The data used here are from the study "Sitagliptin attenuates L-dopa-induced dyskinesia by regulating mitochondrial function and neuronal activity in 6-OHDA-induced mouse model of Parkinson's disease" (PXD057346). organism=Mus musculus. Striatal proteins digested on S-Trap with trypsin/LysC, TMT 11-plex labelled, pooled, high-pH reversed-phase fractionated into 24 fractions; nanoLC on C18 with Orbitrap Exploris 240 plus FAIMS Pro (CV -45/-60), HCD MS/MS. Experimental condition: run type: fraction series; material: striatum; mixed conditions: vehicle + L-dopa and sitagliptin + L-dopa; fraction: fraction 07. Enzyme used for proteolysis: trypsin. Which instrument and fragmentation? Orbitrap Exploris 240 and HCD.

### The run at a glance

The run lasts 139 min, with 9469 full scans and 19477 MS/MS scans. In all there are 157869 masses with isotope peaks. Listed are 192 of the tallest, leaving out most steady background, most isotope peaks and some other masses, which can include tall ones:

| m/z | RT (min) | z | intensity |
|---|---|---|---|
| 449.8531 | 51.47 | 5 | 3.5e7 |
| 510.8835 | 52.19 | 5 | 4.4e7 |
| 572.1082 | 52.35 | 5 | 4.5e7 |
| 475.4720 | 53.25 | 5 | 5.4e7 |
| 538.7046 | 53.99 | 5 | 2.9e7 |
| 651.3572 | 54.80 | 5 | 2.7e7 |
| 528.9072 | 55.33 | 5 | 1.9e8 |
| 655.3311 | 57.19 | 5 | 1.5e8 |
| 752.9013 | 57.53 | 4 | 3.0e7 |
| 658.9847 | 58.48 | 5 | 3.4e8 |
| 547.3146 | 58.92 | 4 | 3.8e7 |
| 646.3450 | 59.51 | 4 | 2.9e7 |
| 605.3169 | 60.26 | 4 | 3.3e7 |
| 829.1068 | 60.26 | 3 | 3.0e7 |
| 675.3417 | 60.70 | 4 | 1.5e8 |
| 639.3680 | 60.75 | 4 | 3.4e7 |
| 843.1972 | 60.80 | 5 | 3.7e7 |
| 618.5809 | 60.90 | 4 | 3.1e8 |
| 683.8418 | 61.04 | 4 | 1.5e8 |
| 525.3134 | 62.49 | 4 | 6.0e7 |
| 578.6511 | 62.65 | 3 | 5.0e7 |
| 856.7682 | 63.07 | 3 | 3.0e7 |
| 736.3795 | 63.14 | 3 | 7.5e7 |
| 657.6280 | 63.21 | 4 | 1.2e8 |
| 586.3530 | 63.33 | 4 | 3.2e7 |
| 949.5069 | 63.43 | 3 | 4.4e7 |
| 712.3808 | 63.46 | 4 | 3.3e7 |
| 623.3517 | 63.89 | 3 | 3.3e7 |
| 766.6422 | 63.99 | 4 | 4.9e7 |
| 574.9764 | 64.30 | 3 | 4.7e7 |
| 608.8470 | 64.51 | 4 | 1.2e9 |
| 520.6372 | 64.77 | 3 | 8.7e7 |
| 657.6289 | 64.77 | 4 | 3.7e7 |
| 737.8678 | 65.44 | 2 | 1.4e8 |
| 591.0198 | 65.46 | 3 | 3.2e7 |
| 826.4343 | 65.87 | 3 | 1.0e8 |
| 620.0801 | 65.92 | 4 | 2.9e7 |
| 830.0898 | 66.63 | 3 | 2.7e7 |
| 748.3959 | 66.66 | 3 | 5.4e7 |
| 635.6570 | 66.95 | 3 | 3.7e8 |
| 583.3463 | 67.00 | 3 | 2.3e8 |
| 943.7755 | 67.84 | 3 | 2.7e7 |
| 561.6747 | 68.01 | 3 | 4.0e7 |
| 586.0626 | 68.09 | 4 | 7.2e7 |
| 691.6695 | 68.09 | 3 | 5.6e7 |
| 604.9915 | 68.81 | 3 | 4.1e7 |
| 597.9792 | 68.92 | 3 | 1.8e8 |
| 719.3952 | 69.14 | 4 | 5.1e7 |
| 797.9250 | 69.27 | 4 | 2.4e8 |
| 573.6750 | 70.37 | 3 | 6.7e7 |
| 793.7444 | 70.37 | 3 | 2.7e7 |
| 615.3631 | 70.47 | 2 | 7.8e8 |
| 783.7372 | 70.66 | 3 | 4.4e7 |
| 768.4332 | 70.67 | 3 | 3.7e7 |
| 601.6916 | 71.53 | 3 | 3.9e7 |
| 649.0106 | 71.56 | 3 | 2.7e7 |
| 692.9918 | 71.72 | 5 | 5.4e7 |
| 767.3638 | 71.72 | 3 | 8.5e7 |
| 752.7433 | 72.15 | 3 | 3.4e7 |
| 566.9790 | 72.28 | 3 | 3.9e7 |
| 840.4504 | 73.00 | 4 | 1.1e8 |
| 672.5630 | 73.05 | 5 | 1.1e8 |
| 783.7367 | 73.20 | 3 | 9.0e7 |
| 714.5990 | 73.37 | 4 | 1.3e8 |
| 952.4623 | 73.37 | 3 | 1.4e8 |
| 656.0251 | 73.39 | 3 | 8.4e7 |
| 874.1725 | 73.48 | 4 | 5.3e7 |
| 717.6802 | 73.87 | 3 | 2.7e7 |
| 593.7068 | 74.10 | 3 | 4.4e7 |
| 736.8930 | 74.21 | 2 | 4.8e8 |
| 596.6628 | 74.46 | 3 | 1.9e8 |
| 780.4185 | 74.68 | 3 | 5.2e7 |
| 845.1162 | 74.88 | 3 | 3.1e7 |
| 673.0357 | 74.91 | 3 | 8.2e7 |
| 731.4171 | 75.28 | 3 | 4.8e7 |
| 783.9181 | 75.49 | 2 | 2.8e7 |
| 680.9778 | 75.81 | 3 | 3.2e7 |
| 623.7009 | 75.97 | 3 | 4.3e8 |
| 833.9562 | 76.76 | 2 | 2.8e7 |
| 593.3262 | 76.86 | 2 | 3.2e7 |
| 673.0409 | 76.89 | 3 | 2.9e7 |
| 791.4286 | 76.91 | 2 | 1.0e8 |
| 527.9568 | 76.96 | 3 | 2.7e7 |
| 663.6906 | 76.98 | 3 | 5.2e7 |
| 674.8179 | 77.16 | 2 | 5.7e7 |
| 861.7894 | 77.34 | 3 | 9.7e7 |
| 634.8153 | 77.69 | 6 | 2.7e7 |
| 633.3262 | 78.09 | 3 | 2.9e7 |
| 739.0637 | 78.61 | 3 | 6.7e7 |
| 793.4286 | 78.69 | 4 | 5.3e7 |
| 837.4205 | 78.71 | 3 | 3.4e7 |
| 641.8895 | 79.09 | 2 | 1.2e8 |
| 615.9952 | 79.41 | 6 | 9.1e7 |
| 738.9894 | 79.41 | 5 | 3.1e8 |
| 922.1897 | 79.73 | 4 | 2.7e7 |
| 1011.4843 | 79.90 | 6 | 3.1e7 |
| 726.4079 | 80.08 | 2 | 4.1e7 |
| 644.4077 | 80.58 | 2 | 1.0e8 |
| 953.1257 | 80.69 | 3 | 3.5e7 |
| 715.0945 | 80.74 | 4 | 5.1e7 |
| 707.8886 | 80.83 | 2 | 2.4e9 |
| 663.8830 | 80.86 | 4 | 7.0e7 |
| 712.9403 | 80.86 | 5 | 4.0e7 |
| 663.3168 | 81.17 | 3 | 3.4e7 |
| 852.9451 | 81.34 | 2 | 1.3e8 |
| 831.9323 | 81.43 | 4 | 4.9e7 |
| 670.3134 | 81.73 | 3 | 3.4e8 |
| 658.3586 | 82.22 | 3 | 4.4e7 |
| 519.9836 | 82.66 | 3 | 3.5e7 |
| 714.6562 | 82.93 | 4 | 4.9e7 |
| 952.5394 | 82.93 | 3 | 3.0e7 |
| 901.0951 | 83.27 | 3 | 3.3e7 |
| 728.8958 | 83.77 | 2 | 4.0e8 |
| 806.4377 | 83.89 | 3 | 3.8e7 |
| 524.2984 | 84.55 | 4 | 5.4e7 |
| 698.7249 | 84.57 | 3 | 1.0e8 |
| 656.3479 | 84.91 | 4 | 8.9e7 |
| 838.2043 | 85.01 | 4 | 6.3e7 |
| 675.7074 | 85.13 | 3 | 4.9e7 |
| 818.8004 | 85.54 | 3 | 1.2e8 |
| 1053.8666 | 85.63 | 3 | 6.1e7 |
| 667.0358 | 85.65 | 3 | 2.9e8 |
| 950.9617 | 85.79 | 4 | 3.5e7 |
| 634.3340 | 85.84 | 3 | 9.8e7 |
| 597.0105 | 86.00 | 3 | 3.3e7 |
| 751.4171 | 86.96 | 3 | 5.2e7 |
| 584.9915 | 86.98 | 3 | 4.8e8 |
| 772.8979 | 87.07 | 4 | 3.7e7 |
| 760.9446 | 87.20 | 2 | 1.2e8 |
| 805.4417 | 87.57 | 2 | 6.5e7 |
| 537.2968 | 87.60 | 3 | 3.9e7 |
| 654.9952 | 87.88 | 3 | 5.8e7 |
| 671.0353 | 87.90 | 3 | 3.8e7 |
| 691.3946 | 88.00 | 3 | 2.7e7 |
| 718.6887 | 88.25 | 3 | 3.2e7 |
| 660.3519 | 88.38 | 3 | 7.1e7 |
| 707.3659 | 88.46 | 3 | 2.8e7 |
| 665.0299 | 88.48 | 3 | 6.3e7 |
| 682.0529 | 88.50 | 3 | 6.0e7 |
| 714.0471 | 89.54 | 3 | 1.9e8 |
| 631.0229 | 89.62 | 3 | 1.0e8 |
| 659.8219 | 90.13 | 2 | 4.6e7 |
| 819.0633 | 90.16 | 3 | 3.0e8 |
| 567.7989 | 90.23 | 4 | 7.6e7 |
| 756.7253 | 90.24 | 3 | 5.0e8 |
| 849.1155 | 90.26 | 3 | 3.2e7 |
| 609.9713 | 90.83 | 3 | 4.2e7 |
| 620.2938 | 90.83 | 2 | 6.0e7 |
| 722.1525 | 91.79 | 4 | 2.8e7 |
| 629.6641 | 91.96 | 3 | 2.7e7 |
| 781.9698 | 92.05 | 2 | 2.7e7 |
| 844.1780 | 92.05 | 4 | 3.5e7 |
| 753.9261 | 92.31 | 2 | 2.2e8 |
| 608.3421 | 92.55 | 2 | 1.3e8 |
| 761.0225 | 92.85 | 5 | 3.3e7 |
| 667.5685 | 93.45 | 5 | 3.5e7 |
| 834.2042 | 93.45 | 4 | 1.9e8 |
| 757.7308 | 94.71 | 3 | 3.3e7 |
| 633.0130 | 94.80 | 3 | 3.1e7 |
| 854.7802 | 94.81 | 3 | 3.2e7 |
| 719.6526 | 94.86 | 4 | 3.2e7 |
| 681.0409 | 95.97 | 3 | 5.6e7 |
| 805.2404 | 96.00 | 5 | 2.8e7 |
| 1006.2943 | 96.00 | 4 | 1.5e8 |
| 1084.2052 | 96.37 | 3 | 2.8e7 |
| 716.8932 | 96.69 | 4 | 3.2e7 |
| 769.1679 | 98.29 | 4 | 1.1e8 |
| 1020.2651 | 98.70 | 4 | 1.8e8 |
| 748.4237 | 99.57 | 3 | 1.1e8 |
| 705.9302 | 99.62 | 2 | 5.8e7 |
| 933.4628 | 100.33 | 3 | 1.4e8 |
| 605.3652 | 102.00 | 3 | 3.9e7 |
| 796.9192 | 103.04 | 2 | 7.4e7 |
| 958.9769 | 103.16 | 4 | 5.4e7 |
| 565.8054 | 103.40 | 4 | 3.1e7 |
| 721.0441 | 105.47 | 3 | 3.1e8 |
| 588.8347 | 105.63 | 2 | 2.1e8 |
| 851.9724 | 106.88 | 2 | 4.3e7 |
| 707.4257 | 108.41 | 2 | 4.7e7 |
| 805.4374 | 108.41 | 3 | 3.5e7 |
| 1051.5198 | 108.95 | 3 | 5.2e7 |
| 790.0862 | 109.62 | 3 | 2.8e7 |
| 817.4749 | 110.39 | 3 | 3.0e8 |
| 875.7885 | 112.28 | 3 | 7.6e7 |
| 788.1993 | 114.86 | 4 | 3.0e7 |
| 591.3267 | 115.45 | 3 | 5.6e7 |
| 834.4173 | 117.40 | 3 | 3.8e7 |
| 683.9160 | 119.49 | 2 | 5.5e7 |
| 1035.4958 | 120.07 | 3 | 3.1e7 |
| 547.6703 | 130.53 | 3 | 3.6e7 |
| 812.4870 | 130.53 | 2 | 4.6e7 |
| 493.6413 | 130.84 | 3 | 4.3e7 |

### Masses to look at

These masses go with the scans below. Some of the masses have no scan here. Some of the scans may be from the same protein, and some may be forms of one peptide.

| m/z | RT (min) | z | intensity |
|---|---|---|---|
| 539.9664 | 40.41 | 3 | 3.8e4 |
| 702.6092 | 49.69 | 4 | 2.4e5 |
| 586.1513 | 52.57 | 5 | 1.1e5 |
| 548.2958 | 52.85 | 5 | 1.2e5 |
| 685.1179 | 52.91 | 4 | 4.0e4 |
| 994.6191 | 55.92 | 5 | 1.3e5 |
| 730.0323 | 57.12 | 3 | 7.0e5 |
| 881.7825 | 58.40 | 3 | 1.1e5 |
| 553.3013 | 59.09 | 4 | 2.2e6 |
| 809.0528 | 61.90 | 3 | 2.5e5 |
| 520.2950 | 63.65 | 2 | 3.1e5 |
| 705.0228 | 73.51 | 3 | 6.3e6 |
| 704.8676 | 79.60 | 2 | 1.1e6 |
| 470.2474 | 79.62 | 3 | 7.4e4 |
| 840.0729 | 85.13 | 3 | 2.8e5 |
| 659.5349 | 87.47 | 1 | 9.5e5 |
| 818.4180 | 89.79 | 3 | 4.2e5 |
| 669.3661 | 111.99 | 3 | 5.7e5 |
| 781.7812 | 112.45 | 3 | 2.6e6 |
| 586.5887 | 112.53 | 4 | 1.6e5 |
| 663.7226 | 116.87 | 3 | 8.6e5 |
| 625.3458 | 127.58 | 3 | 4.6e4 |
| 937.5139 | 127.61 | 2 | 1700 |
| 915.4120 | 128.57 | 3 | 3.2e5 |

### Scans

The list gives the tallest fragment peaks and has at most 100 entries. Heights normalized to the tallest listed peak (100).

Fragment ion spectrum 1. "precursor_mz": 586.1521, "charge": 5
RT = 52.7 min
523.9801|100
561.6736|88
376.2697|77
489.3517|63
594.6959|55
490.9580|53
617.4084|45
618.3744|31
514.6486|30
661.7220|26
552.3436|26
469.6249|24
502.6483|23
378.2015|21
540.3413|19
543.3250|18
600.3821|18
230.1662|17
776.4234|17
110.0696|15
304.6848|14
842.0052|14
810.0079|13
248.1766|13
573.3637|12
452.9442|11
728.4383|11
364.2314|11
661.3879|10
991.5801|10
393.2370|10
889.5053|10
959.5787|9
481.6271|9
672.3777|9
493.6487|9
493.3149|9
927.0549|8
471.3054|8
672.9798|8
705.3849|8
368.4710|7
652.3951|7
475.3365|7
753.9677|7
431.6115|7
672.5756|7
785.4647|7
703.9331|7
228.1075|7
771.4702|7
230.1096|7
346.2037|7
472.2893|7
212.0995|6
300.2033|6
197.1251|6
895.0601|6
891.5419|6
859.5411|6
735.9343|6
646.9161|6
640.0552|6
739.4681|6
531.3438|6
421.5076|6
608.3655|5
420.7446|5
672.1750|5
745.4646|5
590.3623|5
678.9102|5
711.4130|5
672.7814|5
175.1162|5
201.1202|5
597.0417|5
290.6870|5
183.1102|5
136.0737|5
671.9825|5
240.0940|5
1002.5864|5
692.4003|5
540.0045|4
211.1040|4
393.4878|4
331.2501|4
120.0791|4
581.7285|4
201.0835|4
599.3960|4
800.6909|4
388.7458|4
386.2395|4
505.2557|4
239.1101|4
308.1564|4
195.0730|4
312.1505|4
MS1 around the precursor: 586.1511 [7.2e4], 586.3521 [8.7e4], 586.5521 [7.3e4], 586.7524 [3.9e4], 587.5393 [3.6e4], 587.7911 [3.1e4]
Fragment ions: y1 = 376.2697 | y2 = 489.3517 | y3 = 617.4084 | y4 = 745.4646 | b5++ = 678.9102 | b5+++ = 452.9442 | b6++ = 735.9343 | b6+++ = 490.9580 | b7++ = 785.4647 | b7+++ = 523.9801 | b8++ = 842.0052 | b8+++ = 561.6736 | b9++ = 891.5419 | b9+++ = 594.6959 | b10++ = 927.0549 | b10+++ = 618.3744 | b11++ = 991.5801 | b11+++ = 661.3879 | y3-H2O = 599.3960 | y3-NH3 = 600.3821 | y4-NH3 = 728.4383 | int VT-H2O = 183.1102 | int AE = 201.0835 | int VT = 201.1202 | int TQ-H2O = 212.0995 | int TQ = 230.1096 | imm. H = 110.0696 | intact tag = 230.1662
Assignment: (tmt)-K(tmt)K(tmt)M(ox)QHNVLVAEVTQQLK(tmt)
Confidence: near certain, 99%
Protein: Cullin-3 (Cul3, Q9JLV5)

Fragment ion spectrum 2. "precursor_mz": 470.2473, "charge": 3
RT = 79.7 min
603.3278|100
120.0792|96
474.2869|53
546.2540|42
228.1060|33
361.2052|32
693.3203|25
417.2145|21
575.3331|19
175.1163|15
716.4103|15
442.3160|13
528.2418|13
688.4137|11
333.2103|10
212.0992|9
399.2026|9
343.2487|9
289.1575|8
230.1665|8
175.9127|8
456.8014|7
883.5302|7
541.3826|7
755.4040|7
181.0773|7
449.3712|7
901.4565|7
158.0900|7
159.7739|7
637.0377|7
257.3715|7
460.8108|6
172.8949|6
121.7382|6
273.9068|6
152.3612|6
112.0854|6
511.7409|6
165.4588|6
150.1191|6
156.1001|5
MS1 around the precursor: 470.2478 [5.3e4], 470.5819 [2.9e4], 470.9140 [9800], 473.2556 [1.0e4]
Fragment ions: y1 = 175.1163 | y2 = 289.1575 | y3 = 417.2145 | y4 = 546.2540 | y5 = 693.3203 | b1 = 361.2052 | b2 = 474.2869 | b3 = 603.3278 | b4 = 716.4103 | y1-NH3 = 158.0900 | y3-H2O = 399.2026 | y4-H2O = 528.2418 | a1 = 333.2103 | a3 = 575.3331 | a4 = 688.4137 | imm. R-NH3 = 112.0854 | imm. F = 120.0792 | intact tag = 230.1665
Assignment: (tmt)-MLELFEQNR
Confidence: near certain, 99%
Protein: Thymidine kinase 2, mitochondrial (Tk2, Q9R088)

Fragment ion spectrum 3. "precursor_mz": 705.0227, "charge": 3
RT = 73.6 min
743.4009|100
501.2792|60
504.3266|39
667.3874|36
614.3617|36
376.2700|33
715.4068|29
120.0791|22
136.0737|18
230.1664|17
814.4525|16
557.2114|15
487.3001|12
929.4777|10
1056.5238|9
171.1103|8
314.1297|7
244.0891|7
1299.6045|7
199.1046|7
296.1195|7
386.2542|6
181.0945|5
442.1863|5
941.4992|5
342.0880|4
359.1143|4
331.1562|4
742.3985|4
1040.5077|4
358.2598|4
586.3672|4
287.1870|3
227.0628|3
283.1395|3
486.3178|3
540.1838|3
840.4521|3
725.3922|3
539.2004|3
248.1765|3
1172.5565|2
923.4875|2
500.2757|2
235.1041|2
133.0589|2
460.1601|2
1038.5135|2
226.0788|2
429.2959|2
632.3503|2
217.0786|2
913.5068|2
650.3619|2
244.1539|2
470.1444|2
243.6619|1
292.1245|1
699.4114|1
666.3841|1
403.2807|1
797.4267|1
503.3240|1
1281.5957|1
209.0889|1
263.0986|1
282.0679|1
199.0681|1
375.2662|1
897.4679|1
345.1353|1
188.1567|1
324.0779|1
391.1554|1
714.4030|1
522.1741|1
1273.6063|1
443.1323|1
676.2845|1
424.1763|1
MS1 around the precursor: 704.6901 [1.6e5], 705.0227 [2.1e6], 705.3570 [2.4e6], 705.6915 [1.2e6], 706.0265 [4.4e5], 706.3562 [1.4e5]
Fragment ions: y1 = 376.2700 | y2 = 504.3266 | y3 = 667.3874 | y4 = 814.4525 | y5 = 929.4777 | y7 = 1172.5565 | y8 = 1273.6063 | b1 = 287.1870 | b2 = 386.2542 | b3 = 501.2792 | b4 = 614.3617 | b5 = 743.4009 | b6 = 840.4521 | b7 = 941.4992 | b8 = 1056.5238 | b10 = 1299.6045 | y2-H2O = 486.3178 | y2-NH3 = 487.3001 | y2-NH3++ = 244.1539 | y3-NH3 = 650.3619 | y4-NH3 = 797.4267 | y6-NH3 = 1040.5077 | b5-H2O = 725.3922 | b7-H2O = 923.4875 | b8-H2O = 1038.5135 | b10-H2O = 1281.5957 | a2 = 358.2598 | a4 = 586.3672 | a5 = 715.4068 | a7 = 913.5068 | int PT-CO = 171.1103 | int PT-H2O = 181.0945 | int TD-H2O = 199.0681 | int PT = 199.1046 | int TD = 217.0786 | int DF-CO = 235.1041 | int DQ = 244.0891 | int DF = 263.0986 | int YQ = 292.1245 | int PTD-H2O = 296.1195 | int PTD = 314.1297 | int TDQ = 345.1353 | int DQD = 359.1143 | int QDF = 391.1554 | int PTDQ = 442.1863 | int TDQD = 460.1601 | int PTDQD = 557.2114 | imm. F = 120.0791 | imm. Y = 136.0737 | intact tag = 230.1664
Assignment: (tmt)-GVDLEPTDQDFYQK(tmt)
Confidence: near certain, 99%
Protein: G protein-coupled receptor kinase 6 (Grk6, O70293)

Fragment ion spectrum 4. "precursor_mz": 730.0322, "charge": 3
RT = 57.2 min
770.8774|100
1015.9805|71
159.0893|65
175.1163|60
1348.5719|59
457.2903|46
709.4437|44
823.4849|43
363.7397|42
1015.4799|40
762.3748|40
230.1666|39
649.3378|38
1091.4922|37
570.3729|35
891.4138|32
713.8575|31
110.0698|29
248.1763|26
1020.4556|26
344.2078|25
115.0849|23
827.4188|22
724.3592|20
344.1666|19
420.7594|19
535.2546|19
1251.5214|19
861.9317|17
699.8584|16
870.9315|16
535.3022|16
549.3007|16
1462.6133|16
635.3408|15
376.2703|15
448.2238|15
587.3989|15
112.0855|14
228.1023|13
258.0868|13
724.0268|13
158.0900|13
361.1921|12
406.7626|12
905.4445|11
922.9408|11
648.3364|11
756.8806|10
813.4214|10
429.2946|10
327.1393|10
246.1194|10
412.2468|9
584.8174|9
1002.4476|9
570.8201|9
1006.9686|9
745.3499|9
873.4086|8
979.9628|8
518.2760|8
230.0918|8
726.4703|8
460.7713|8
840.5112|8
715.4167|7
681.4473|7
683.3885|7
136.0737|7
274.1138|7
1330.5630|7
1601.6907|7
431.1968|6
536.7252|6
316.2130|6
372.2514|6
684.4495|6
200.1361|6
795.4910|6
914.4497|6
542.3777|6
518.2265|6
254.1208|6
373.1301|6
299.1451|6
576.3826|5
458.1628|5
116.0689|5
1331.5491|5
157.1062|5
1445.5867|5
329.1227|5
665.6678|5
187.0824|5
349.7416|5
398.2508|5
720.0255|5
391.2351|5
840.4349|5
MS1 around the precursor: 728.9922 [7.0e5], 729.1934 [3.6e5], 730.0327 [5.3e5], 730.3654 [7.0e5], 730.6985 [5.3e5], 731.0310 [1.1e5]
Fragment ions: y1 = 175.1163 | y2 = 361.1921 | y3 = 448.2238 | y4 = 535.2546 | y5 = 648.3364 | y6 = 762.3748 | y7 = 891.4138 | y8 = 1020.4556 | y9 = 1091.4922 | y10 = 1251.5214 | y11 = 1348.5719 | y12 = 1462.6133 | y15++ = 922.9408 | b1 = 344.2078 | b2 = 457.2903 | b3 = 570.3729 | b4 = 726.4703 | b4++ = 363.7397 | b5 = 840.5112 | b5++ = 420.7594 | b7++ = 549.3007 | b8++ = 584.8174 | b9++ = 649.3378 | b10++ = 713.8575 | b11++ = 770.8774 | b12++ = 827.4188 | b13++ = 870.9315 | b14++ = 914.4497 | y1-H2O = 157.1062 | y1-NH3 = 158.0900 | y2-NH3 = 344.1666 | y3-NH3 = 431.1968 | y4-NH3 = 518.2265 | y6-NH3 = 745.3499 | y7-H2O = 873.4086 | y8-H2O = 1002.4476 | y11-H2O = 1330.5630 | y11-NH3 = 1331.5491 | y12-NH3 = 1445.5867 | y13-NH3 = 1601.6907 | b4-NH3 = 709.4437 | b5-NH3 = 823.4849 | b5-NH3++ = 412.2468 | b6-NH3++ = 460.7713 | b13-H2O++ = 861.9317 | b14-H2O++ = 905.4445 | a1 = 316.2130 | a2 = 429.2946 | a3 = 542.3777 | precursor-H2O+++ = 724.0268 | precursor-NH3+++ = 724.3592 | int PC(cam)-CO = 230.0918 | int SW-CO = 246.1194 | int PC(cam) = 258.0868 | int SW = 274.1138 | int PC(cam)A = 329.1227 | int EEN = 373.1301 | int PC(cam)AE = 458.1628 | imm. R-NH3 = 112.0855 | imm. W = 159.0893 | intact tag = 230.1666
Assignment: (tmt)-NLLRNPC(cam)AEENLSSWR
Confidence: near certain, 99%
Protein: F-box only protein 6 (Fbxo6, Q9QZN4)

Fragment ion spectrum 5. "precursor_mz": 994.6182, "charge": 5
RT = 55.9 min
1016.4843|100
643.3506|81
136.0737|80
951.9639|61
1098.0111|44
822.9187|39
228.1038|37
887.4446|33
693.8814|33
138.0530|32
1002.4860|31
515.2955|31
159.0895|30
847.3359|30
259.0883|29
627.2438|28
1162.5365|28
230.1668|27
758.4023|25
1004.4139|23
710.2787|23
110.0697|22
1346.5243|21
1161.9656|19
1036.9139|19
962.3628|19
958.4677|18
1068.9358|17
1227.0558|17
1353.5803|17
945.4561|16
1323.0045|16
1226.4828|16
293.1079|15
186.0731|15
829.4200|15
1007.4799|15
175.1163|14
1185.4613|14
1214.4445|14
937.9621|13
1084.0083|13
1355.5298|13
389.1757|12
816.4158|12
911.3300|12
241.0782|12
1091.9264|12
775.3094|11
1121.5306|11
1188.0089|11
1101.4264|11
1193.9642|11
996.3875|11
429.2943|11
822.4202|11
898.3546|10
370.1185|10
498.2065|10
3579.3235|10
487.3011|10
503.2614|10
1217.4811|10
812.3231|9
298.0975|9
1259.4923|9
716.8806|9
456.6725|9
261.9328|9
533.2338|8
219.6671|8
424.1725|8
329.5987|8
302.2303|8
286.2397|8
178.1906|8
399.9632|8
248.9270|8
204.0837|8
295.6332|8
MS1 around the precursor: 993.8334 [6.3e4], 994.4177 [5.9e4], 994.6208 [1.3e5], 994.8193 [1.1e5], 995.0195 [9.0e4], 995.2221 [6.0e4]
Fragment ions: y1 = 175.1163 | y3 = 498.2065 | y4 = 627.2438 | y6 = 911.3300 | y17++ = 1193.9642 | y19++ = 1323.0045 | b3 = 515.2955 | b4 = 643.3506 | b5 = 829.4200 | b6 = 958.4677 | b8++ = 693.8814 | b9++ = 758.4023 | b10++ = 822.9187 | b11++ = 887.4446 | b12++ = 951.9639 | b13++ = 1016.4843 | b14++ = 1098.0111 | b15++ = 1162.5365 | b16++ = 1227.0558 | y5-CH4SO = 710.2787 | y6-CH4SO = 847.3359 | y7-CH4SO = 962.3628 | y15-H2O++ = 1091.9264 | y17-CH4SO++ = 1161.9656 | y17-NH3++ = 1185.4613 | b13-H2O++ = 1007.4799 | a3 = 487.3011 | int EE-H2O = 241.0782 | int EE = 259.0883 | int EY = 293.1079 | int AK(tmt) = 429.2943 | imm. H = 110.0697 | imm. Y = 136.0737 | imm. W = 159.0895 | intact tag = 230.1668
Assignment: (tmt)-EGVQWEAK(tmt)EEEEEYEEEGEEGEK(tmt)EEEDDHM(ox)EYC(cam)R via the M+1 peak
Confidence: very likely, 90%
Protein: Chromodomain helicase DNA binding protein 3 (Chd3, B1AR17)

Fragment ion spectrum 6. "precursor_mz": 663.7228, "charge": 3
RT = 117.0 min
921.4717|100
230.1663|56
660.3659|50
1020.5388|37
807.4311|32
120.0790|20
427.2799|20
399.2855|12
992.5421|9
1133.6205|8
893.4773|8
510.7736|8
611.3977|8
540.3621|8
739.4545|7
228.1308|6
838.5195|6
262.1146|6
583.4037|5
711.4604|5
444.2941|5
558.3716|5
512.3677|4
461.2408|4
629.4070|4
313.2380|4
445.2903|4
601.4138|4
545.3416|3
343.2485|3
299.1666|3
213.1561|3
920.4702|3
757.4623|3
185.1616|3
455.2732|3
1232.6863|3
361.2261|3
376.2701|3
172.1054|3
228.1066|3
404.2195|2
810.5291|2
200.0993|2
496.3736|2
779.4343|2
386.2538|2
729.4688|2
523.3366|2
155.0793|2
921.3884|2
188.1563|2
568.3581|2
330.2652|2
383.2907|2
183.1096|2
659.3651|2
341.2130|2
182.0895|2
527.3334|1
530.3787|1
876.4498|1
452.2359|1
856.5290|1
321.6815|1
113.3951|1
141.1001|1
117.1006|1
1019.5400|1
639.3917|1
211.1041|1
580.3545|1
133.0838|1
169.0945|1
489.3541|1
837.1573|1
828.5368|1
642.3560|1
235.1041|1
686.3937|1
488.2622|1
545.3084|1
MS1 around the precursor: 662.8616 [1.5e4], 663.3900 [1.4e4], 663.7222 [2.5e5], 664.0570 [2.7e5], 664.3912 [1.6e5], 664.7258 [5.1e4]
Fragment ions: y1 = 376.2701 | y2 = 445.2903 | y3 = 558.3716 | y4 = 629.4070 | y5 = 757.4623 | y6 = 856.5290 | b1 = 343.2485 | b2 = 444.2941 | b3 = 545.3416 | b4 = 660.3659 | b5 = 807.4311 | b6 = 921.4717 | b7 = 1020.5388 | b8 = 1133.6205 | b9 = 1232.6863 | y2-H2O = 427.2799 | y3-H2O = 540.3621 | y4-H2O = 611.3977 | y5-H2O = 739.4545 | y6-H2O = 838.5195 | b3-H2O = 527.3334 | b4-H2O = 642.3560 | a5 = 779.4343 | a6 = 893.4773 | a7 = 992.5421 | int QA-CO = 172.1054 | int LS(-h2o) = 183.1096 | int VI-CO = 185.1616 | int QA = 200.0993 | int VI = 213.1561 | int VQ = 228.1308 | int FN = 262.1146 | int VQA = 299.1666 | int IVQ = 341.2130 | imm. F = 120.0790 | intact tag = 230.1663
Assignment: (tmt)-LTTDFNVIVQALS(-h2o)K(tmt)
Confidence: very likely, 90%
Protein: Lupus La protein homolog (Ssb, P32067)

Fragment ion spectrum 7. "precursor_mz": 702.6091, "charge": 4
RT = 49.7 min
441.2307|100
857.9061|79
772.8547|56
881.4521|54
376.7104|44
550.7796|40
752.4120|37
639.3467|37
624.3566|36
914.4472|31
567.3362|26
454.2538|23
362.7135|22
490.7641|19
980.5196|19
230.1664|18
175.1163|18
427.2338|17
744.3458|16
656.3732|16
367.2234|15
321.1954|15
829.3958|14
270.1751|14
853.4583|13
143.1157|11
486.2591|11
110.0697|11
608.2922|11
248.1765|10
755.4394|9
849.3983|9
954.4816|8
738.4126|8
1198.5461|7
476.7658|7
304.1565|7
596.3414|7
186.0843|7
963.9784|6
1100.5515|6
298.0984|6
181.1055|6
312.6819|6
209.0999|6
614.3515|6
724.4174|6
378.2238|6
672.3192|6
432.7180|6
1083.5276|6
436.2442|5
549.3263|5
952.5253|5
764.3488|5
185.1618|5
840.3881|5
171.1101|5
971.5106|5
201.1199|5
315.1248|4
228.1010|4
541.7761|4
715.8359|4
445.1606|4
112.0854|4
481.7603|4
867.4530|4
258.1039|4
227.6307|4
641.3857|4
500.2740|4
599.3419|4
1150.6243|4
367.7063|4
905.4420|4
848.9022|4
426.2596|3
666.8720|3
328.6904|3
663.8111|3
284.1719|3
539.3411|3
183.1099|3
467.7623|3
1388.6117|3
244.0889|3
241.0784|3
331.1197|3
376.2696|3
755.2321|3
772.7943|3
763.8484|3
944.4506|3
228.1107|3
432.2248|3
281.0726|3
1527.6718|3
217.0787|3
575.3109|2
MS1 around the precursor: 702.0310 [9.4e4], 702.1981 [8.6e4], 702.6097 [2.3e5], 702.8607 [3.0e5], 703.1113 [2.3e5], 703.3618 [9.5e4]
Fragment ions: y1 = 175.1163 | y2 = 304.1565 | y5 = 656.3732 | y5++ = 328.6904 | y6 = 755.4394 | y6++ = 378.2238 | y8 = 971.5106 | y8++ = 486.2591 | y9 = 1100.5515 | y9++ = 550.7796 | y10++ = 608.2922 | y11++ = 672.3192 | y12++ = 715.8359 | y13++ = 744.3458 | y14++ = 772.8547 | y15++ = 829.3958 | y16++ = 857.9061 | y17++ = 914.4472 | y18++ = 963.9784 | b1 = 367.2234 | b2 = 454.2538 | b2++ = 227.6307 | b3 = 567.3362 | b3++ = 284.1719 | b4 = 624.3566 | b4++ = 312.6819 | b5 = 752.4120 | b5++ = 376.7104 | b6 = 881.4521 | b6++ = 441.2307 | b7 = 980.5196 | b7++ = 490.7641 | b9 = 1150.6243 | y5-NH3 = 639.3467 | y6-NH3 = 738.4126 | y7-NH3 = 867.4530 | y8-NH3 = 954.4816 | y9-NH3 = 1083.5276 | y9-H2O++ = 541.7761 | y10-NH3 = 1198.5461 | y11-NH3++ = 663.8111 | y14-NH3 = 1527.6718 | y14-H2O++ = 763.8484 | y14-NH3++ = 764.3488 | y16-H2O++ = 848.9022 | y16-NH3++ = 849.3983 | y17-H2O++ = 905.4420 | b2-H2O = 436.2442 | b3-H2O = 549.3263 | b5-H2O++ = 367.7063 | b6-H2O++ = 432.2248 | b6-NH3++ = 432.7180 | b7-H2O++ = 481.7603 | a2 = 426.2596 | a3 = 539.3411 | a5 = 724.4174 | a6 = 853.4583 | a7 = 952.5253 | int LG-CO = 143.1157 | int LG = 171.1101 | int SL-H2O = 183.1099 | int GQ = 186.0843 | int SL = 201.1199 | int ES = 217.0787 | int QD = 244.0889 | int QE = 258.1039 | int VIG = 270.1751 | int GQE = 315.1248 | int SQD = 331.1197 | imm. H = 110.0697 | imm. R-NH3 = 112.0854 | intact tag = 230.1664
Assignment: (tmt)-HSLGQEVIGIGGSQDESEVPVRER
Confidence: near certain, 99%
Protein: 182 kDa tankyrase-1-binding protein (Tnks1bp1, P58871)

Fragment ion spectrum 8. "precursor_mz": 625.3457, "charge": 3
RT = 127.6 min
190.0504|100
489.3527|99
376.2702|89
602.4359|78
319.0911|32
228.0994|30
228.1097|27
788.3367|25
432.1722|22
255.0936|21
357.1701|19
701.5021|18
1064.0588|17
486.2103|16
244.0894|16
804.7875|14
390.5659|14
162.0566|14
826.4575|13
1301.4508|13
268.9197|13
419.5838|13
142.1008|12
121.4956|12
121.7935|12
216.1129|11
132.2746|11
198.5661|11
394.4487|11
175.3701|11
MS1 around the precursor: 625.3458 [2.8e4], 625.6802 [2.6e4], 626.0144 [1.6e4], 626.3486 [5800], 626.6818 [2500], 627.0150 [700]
Fragment ions: y1 = 376.2702 | y2 = 489.3527 | y3 = 602.4359 | y4 = 701.5021 | b1 = 190.0504 | b2 = 319.0911 | b3 = 432.1722 | b6 = 788.3367 | b2-CH4SO = 255.0936 | a1 = 162.0566 | int EN = 244.0894 | int LEN = 357.1701 | int ELEN = 486.2103
Assignment: (ac)-M(ox)ELENIVANTVLLK(tmt)
Confidence: near certain, 99%
Protein: G protein-coupled receptor kinase 6 (Grk6, O70293) (or a close relative)

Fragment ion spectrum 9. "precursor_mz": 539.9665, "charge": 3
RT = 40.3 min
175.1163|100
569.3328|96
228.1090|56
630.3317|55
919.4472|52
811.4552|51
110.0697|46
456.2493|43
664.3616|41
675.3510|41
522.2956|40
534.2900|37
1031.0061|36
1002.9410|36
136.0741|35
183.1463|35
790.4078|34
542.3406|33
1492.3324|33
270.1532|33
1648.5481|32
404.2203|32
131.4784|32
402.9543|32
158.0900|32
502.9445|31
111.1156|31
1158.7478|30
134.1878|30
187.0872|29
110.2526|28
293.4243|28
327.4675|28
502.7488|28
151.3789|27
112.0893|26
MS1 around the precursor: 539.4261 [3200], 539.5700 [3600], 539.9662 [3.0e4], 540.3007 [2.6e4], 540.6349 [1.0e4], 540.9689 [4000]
Fragment ions: y1 = 175.1163 | y4 = 522.2956 | y6++ = 404.2203 | b4 = 456.2493 | b5 = 569.3328 | b7 = 811.4552 | b10++ = 630.3317 | y1-NH3 = 158.0900 | y6-NH3 = 790.4078 | y7-NH3 = 919.4472 | precursor-NH3+++ = 534.2900 | imm. Y = 136.0741
Assignment: RIEGLIEREYLAR
Confidence: near certain, 99%
Protein: Cullin-3 (Cul3, Q9JLV5)

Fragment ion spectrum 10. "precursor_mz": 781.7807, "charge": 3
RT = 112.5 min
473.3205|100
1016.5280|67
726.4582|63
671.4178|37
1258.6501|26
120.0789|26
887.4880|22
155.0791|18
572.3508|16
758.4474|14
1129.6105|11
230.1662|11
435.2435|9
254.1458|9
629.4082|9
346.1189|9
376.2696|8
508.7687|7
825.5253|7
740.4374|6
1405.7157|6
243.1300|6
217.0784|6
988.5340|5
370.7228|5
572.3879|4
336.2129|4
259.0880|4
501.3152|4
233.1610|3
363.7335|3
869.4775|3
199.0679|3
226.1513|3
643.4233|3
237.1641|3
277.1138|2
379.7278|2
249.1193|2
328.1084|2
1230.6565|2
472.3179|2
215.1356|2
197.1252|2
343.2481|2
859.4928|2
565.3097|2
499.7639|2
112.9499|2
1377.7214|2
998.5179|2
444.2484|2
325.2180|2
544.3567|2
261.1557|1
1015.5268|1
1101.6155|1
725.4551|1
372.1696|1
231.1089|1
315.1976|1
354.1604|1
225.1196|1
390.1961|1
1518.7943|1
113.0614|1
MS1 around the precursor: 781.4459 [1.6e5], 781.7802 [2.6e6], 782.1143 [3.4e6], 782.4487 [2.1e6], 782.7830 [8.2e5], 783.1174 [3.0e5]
Fragment ions: y1 = 376.2696 | y2 = 473.3205 | y2++ = 237.1641 | y3 = 572.3879 | y4 = 629.4082 | y5 = 726.4582 | y5++ = 363.7335 | y6 = 825.5253 | b1 = 343.2481 | b3 = 501.3152 | b4 = 572.3508 | b5 = 671.4178 | b6 = 758.4474 | b7 = 887.4880 | b8 = 1016.5280 | b9 = 1129.6105 | b10 = 1258.6501 | b11 = 1405.7157 | b12 = 1518.7943 | b6-H2O = 740.4374 | b7-H2O = 869.4775 | b8-H2O = 998.5179 | a4 = 544.3567 | a5 = 643.4233 | a7 = 859.4928 | a8 = 988.5340 | a9 = 1101.6155 | a10 = 1230.6565 | a11 = 1377.7214 | int PG = 155.0791 | int VP = 197.1252 | int SE-H2O = 199.0679 | int EI-CO = 215.1356 | int SE = 217.0784 | int EI-H2O = 225.1196 | int FI-CO = 233.1610 | int EI = 243.1300 | int EF-CO = 249.1193 | int VPG = 254.1458 | int EE = 259.0880 | int FI = 261.1557 | int EF = 277.1138 | int SEE-H2O = 328.1084 | int SEE = 346.1189 | int EEI-H2O = 354.1604 | int EEI = 372.1696 | int IEF = 390.1961 | imm. F = 120.0789 | intact tag = 230.1662
Assignment: (tmt)-LGTAVSEEIEFIVPGVPK(tmt)
Confidence: near certain, 99%
Protein: Neural cell adhesion molecule L1-like protein (Chl1, P70232)

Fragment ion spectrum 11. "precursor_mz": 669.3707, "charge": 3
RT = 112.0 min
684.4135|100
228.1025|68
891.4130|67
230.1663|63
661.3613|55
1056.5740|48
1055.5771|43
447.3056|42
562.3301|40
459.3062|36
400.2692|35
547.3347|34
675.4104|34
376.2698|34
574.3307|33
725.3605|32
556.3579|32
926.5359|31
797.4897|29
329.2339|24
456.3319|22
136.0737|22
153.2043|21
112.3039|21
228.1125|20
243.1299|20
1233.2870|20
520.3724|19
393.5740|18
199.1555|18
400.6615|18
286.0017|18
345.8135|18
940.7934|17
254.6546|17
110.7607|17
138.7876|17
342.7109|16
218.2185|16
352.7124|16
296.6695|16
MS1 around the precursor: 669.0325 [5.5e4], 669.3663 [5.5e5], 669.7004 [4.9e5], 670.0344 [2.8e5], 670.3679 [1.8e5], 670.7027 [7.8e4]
Fragment ions: y1 = 376.2698 | y4 = 725.3605 | b1 = 329.2339 | b3 = 556.3579 | b4 = 684.4135 | b5 = 797.4897 | b6 = 926.5359 | b7 = 1055.5771 | y2-CH4SO = 459.3062 | y3-CH4SO = 574.3307 | y4-CH4SO = 661.3613 | intact tag = 230.1663 | b7 isotope = 1056.5740
Assignment: (tmt)-VLNQLEELLSDM(ox)K(tmt)
Confidence: near certain, 99%
Protein: Chromodomain helicase DNA binding protein 3 (Chd3, B1AR17)

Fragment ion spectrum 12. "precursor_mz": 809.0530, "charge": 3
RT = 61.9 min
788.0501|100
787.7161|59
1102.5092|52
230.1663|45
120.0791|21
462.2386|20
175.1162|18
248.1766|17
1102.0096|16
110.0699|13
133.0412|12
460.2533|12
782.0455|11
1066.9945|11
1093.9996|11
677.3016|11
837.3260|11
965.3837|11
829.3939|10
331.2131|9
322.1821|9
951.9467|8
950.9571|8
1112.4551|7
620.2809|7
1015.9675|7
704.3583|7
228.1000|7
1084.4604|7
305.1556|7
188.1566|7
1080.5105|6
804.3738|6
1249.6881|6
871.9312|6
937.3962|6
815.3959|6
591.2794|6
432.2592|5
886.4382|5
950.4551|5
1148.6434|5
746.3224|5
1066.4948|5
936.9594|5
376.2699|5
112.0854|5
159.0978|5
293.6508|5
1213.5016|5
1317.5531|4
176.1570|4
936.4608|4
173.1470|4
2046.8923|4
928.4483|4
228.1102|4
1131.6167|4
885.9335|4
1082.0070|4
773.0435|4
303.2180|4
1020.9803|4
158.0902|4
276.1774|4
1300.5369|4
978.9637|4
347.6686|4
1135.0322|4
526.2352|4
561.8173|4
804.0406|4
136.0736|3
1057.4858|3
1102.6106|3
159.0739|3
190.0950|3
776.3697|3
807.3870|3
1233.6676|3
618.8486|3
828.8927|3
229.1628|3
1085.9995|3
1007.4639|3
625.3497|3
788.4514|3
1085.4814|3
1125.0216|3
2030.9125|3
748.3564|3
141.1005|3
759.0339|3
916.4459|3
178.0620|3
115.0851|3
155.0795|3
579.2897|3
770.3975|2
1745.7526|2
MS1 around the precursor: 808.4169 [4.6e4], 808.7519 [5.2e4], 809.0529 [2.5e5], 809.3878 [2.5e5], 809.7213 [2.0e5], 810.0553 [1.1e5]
Fragment ions: y1 = 175.1162 | y2 = 322.1821 | y4 = 526.2352 | b1 = 331.2131 | b2 = 460.2533 | b3 = 620.2809 | b4 = 677.3016 | b5 = 837.3260 | b6 = 965.3837 | b7 = 1112.4551 | b8 = 1213.5016 | b9 = 1300.5369 | b10++ = 829.3939 | b11++ = 885.9335 | b12++ = 950.4551 | b13++ = 978.9637 | y1-NH3 = 158.0902 | y2-NH3 = 305.1556 | y4-CH4SO = 462.2386 | y5-CH4SO = 591.2794 | y6-CH4SO = 704.3583 | y8-CH4SO = 1148.6434 | y9-CH4SO = 1249.6881 | a1 = 303.2180 | a2 = 432.2592 | a6 = 937.3962 | a7 = 1084.4604 | precursor-CH4SO+++ = 787.7161 | imm. R-NH3 = 112.0854 | imm. F = 120.0791 | imm. C(cam) = 133.0412 | intact tag = 230.1663 | precursor-CH4SO+++ isotope = 788.0501 | b11++ isotope = 886.4382 | b12++ isotope = 950.9571
Assignment: (tmt)-TEC(cam)GC(cam)QFTSK(tmt)LEGM(ox)FR
Confidence: near certain, 99%
Protein: Cullin-3 (Cul3, Q9JLV5)

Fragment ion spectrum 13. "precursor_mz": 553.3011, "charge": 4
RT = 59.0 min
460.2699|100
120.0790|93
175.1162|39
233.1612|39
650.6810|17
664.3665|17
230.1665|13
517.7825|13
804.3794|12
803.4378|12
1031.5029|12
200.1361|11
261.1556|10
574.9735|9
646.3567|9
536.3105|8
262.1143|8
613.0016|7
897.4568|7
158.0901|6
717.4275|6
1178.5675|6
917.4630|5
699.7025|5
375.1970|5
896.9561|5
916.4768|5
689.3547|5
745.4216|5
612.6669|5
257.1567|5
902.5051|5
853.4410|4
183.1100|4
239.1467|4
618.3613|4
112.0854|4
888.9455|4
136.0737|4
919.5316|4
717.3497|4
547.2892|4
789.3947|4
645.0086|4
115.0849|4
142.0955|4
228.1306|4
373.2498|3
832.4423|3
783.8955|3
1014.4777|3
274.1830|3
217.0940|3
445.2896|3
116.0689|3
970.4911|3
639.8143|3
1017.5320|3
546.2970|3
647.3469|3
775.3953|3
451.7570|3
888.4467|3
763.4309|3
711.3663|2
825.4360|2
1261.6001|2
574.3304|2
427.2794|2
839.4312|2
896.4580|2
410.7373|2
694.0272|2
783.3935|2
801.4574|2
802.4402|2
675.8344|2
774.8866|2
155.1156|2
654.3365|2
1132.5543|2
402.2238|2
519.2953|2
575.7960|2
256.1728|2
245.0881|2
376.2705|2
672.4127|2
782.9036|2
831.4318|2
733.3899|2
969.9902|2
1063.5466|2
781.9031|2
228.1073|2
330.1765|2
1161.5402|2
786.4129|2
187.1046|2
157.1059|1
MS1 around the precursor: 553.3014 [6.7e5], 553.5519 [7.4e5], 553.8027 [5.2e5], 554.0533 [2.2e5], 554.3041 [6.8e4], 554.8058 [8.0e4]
Fragment ions: y1 = 175.1162 | y2 = 274.1830 | y3 = 373.2498 | y4 = 536.3105 | y5 = 664.3665 | y6++ = 410.7373 | y7 = 919.5316 | y7++ = 460.2699 | y8++ = 517.7825 | y10++ = 639.8143 | y12+++ = 574.9735 | y13+++ = 612.6669 | y14+++ = 650.6810 | y15+++ = 699.7025 | b2 = 261.1556 | b3 = 375.1970 | y1-H2O = 157.1059 | y1-NH3 = 158.0901 | y2-H2O = 256.1728 | y2-NH3 = 257.1567 | y5-NH3 = 647.3469 | y6-NH3 = 803.4378 | y6-NH3++ = 402.2238 | y7-NH3 = 902.5051 | y7-NH3++ = 451.7570 | y8-NH3 = 1017.5320 | y9-NH3 = 1132.5543 | y10-NH3 = 1261.6001 | y12-NH3++ = 853.4410 | a2 = 233.1612 | int NL-CO = 200.1361 | int NL = 228.1306 | int FN = 262.1143 | int SK(tmt)-H2O = 427.2794 | int SK(tmt) = 445.2896 | int VRQY = 547.2892 | int SK(tmt)E = 574.3304 | int NLSK(tmt) = 672.4127 | int SK(tmt)ED = 689.3547 | int K(tmt)EDD = 717.3497 | imm. R-NH3 = 112.0854 | imm. F = 120.0790 | imm. Y = 136.0737 | intact tag = 230.1665 | y13+++ isotope = 613.0016
Assignment: LFNLSK(tmt)EDDVRQYVVR
Confidence: near certain, 99%
Protein: Small ribosomal subunit protein eS6 (Rps6, P62754)

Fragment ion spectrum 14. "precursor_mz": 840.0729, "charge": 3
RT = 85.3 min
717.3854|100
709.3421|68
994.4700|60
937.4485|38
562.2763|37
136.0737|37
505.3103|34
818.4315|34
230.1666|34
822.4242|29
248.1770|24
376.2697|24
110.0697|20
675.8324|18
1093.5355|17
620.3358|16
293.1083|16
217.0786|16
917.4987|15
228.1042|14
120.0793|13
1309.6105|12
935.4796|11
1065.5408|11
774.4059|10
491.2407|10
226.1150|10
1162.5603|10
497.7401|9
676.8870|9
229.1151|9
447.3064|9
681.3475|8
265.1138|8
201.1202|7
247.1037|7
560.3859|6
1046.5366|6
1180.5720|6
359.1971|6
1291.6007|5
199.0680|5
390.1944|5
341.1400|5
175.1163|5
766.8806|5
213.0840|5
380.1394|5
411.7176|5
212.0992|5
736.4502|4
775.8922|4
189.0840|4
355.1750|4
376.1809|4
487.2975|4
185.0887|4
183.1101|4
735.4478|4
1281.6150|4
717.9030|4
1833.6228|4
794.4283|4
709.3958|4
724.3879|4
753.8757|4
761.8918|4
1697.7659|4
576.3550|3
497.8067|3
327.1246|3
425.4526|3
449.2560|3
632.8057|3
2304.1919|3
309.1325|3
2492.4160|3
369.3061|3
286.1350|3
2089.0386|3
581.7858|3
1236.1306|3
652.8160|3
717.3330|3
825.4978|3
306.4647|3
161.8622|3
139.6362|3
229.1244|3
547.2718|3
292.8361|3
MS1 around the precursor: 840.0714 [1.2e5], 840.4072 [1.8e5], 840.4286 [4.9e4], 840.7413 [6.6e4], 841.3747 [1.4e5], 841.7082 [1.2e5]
Fragment ions: y1 = 376.2697 | y2 = 505.3103 | y3 = 620.3358 | y4 = 717.3854 | y4++ = 359.1971 | y5 = 818.4315 | y6 = 917.4987 | y7 = 1046.5366 | b1 = 390.1944 | b2 = 491.2407 | b3 = 562.2763 | b4 = 709.3421 | b5 = 822.4242 | b6 = 937.4485 | b7 = 994.4700 | b8 = 1093.5355 | b9 = 1180.5720 | b10 = 1309.6105 | y2-H2O = 487.2975 | b9-H2O = 1162.5603 | b10-H2O = 1291.6007 | a4 = 681.3475 | a5 = 794.4283 | a8 = 1065.5408 | a10 = 1281.6150 | int VT-H2O = 183.1101 | int PD-CO = 185.0887 | int SE-CO = 189.0840 | int SE-H2O = 199.0680 | int VT = 201.1202 | int PD = 213.0840 | int SE = 217.0786 | int LD = 229.1151 | int EY-CO = 265.1138 | int LDG = 286.1350 | int EY = 293.1083 | int FLD = 376.1809 | int SEY = 380.1394 | imm. F = 120.0793 | imm. Y = 136.0737 | intact tag = 230.1666
Assignment: (tmt)-C(cam)TAFLDGVSEYEVTPDEK(tmt)
Confidence: near certain, 99%
Protein: G protein-coupled receptor kinase 6 (Grk6, O70293)

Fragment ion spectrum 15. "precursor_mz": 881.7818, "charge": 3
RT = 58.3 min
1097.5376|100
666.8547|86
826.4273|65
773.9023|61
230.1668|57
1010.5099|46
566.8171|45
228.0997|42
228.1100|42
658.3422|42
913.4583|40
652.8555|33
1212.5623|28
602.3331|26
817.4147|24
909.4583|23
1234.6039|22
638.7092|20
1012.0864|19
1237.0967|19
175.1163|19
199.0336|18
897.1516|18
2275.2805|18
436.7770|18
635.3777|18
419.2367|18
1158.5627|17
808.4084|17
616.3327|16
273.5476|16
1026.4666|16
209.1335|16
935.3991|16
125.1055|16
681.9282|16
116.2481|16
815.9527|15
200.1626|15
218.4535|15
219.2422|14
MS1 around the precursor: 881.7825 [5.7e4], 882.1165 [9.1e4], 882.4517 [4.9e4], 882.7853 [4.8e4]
Fragment ions: y1 = 175.1163 | y6 = 658.3422 | y8 = 826.4273 | y9 = 913.4583 | y10 = 1010.5099 | y11 = 1097.5376 | y12 = 1212.5623 | b4++ = 436.7770 | b6++ = 566.8171 | b7++ = 602.3331 | b8++ = 666.8547 | b10++ = 773.9023 | b11++ = 817.4147 | b13++ = 909.4583 | b11-H2O++ = 808.4084 | intact tag = 230.1668
Assignment: (tmt)-VGEK(tmt)MEAEVDSPSPAPSLGER
Confidence: near certain, 99%
Protein: Chromodomain helicase DNA binding protein 3 (Chd3, B1AR17)

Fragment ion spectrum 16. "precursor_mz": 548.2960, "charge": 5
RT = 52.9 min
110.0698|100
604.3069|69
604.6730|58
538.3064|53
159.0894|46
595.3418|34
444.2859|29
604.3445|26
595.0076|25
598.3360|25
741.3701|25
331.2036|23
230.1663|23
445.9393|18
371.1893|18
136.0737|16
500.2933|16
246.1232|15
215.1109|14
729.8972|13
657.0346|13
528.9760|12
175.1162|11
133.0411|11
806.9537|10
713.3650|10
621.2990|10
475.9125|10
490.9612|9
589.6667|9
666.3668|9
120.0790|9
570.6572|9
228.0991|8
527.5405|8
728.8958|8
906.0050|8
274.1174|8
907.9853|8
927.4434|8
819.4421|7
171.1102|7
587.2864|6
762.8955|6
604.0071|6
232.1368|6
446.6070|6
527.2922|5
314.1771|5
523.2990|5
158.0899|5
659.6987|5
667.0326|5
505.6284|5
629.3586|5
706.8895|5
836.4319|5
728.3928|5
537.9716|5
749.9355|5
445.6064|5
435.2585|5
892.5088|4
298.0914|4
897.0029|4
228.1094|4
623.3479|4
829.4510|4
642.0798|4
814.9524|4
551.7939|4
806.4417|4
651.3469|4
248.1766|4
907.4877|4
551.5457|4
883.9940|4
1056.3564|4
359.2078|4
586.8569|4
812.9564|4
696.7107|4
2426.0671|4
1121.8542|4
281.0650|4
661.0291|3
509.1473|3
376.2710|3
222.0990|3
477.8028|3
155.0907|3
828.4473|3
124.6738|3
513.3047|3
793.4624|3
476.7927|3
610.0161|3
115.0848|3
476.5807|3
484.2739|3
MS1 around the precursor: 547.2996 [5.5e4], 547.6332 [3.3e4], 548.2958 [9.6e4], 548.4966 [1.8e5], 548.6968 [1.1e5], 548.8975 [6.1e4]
Fragment ions: y1 = 175.1162 | y2 = 232.1368 | y3 = 331.2036 | y4 = 444.2859 | y6 = 741.3701 | y6++ = 371.1893 | y7 = 927.4434 | b1 = 359.2078 | b3 = 621.2990 | b5+++ = 445.9393 | b6++ = 749.9355 | b6+++ = 500.2933 | b7++ = 806.9537 | b7+++ = 538.3064 | b8+++ = 570.6572 | b9++ = 906.0050 | b9+++ = 604.3445 | b10+++ = 666.3668 | y1-NH3 = 158.0899 | y2-NH3 = 215.1109 | y3-NH3 = 314.1771 | y5-NH3 = 587.2864 | b9-H2O++ = 897.0029 | int C(cam)I-CO = 246.1232 | int C(cam)I = 274.1174 | int HC(cam) = 298.0914 | imm. H = 110.0698 | imm. F = 120.0790 | imm. C(cam) = 133.0411 | imm. Y = 136.0737 | imm. W = 159.0894 | intact tag = 230.1663
Assignment: (tmt)-EFDK(tmt)K(tmt)YNPTWHC(cam)IVGR
Confidence: near certain, 99%
Protein: Dynein light chain 2, cytoplasmic (Dynll2, Q9D0M5) (or a close relative)

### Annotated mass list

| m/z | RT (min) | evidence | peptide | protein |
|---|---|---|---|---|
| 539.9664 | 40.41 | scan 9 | RIEGLIEREYLAR | Cul3 |
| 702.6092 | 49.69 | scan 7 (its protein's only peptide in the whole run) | (tmt)-HSLGQEVIGIGGSQDESEVPVRER | Tnks1bp1 (rests on one peptide) |
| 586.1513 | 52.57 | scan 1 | (tmt)-K(tmt)K(tmt)M(ox)QHNVLVAEVTQQLK(tmt) | Cul3 |
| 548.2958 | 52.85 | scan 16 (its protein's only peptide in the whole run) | (tmt)-EFDK(tmt)K(tmt)YNPTWHC(cam)IVGR | Dynll2 (or a close relative) (rests on one peptide) |
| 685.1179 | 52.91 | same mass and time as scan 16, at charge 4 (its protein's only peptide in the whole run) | (tmt)-EFDK(tmt)K(tmt)YNPTWHC(cam)IVGR | Dynll2 (or a close relative) (rests on one peptide) |
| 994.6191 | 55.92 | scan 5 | (tmt)-EGVQWEAK(tmt)EEEEEYEEEGEEGEK(tmt)EEEDDHM(ox)EYC(cam)R via the M+1 peak | Chd3 |
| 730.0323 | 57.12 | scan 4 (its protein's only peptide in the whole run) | (tmt)-NLLRNPC(cam)AEENLSSWR | Fbxo6 (rests on one peptide) |
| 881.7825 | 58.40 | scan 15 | (tmt)-VGEK(tmt)MEAEVDSPSPAPSLGER | Chd3 |
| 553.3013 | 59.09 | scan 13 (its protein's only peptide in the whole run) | LFNLSK(tmt)EDDVRQYVVR | Rps6 (rests on one peptide) |
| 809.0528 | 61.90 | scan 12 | (tmt)-TEC(cam)GC(cam)QFTSK(tmt)LEGM(ox)FR | Cul3 |
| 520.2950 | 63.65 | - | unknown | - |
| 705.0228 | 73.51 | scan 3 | (tmt)-GVDLEPTDQDFYQK(tmt) | Grk6 |
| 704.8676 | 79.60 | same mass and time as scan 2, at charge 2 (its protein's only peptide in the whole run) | (tmt)-MLELFEQNR | Tk2 (rests on one peptide) |
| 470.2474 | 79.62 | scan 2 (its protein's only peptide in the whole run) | (tmt)-MLELFEQNR | Tk2 (rests on one peptide) |
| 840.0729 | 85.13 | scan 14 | (tmt)-C(cam)TAFLDGVSEYEVTPDEK(tmt) | Grk6 |
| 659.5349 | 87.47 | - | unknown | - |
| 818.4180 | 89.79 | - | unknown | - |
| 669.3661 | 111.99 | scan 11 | (tmt)-VLNQLEELLSDM(ox)K(tmt) | Chd3 |
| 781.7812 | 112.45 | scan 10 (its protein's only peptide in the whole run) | (tmt)-LGTAVSEEIEFIVPGVPK(tmt) | Chl1 (rests on one peptide) |
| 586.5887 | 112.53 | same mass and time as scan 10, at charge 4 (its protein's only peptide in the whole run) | (tmt)-LGTAVSEEIEFIVPGVPK(tmt) | Chl1 (rests on one peptide) |
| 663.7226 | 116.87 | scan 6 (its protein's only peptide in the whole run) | (tmt)-LTTDFNVIVQALS(-h2o)K(tmt) | Ssb (rests on one peptide) |
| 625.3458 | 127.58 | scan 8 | (ac)-M(ox)ELENIVANTVLLK(tmt) | Grk6 (or a close relative) |
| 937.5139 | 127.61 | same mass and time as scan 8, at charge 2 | (ac)-M(ox)ELENIVANTVLLK(tmt) | Grk6 (or a close relative) |
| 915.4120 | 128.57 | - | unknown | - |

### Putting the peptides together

- Scans 1, 9 and 12: 3 peptides of Cullin-3 (Cul3, Q9JLV5). These scans cover residues 460-475, 715-731 and 744-756 of its 768 residues.
- Scans 3, 8 and 14: 3 peptides of G protein-coupled receptor kinase 6 (Grk6, O70293). These scans cover residues 1-14, 80-97 and 488-501 of its 576 residues. 1 of the peptides could also come from a close relative.
- Scans 5, 11 and 15: 3 peptides of Chromodomain helicase DNA binding protein 3 (Chd3, B1AR17). These scans cover residues 479-512, 1641-1661 and 1917-1929 of its 2055 residues.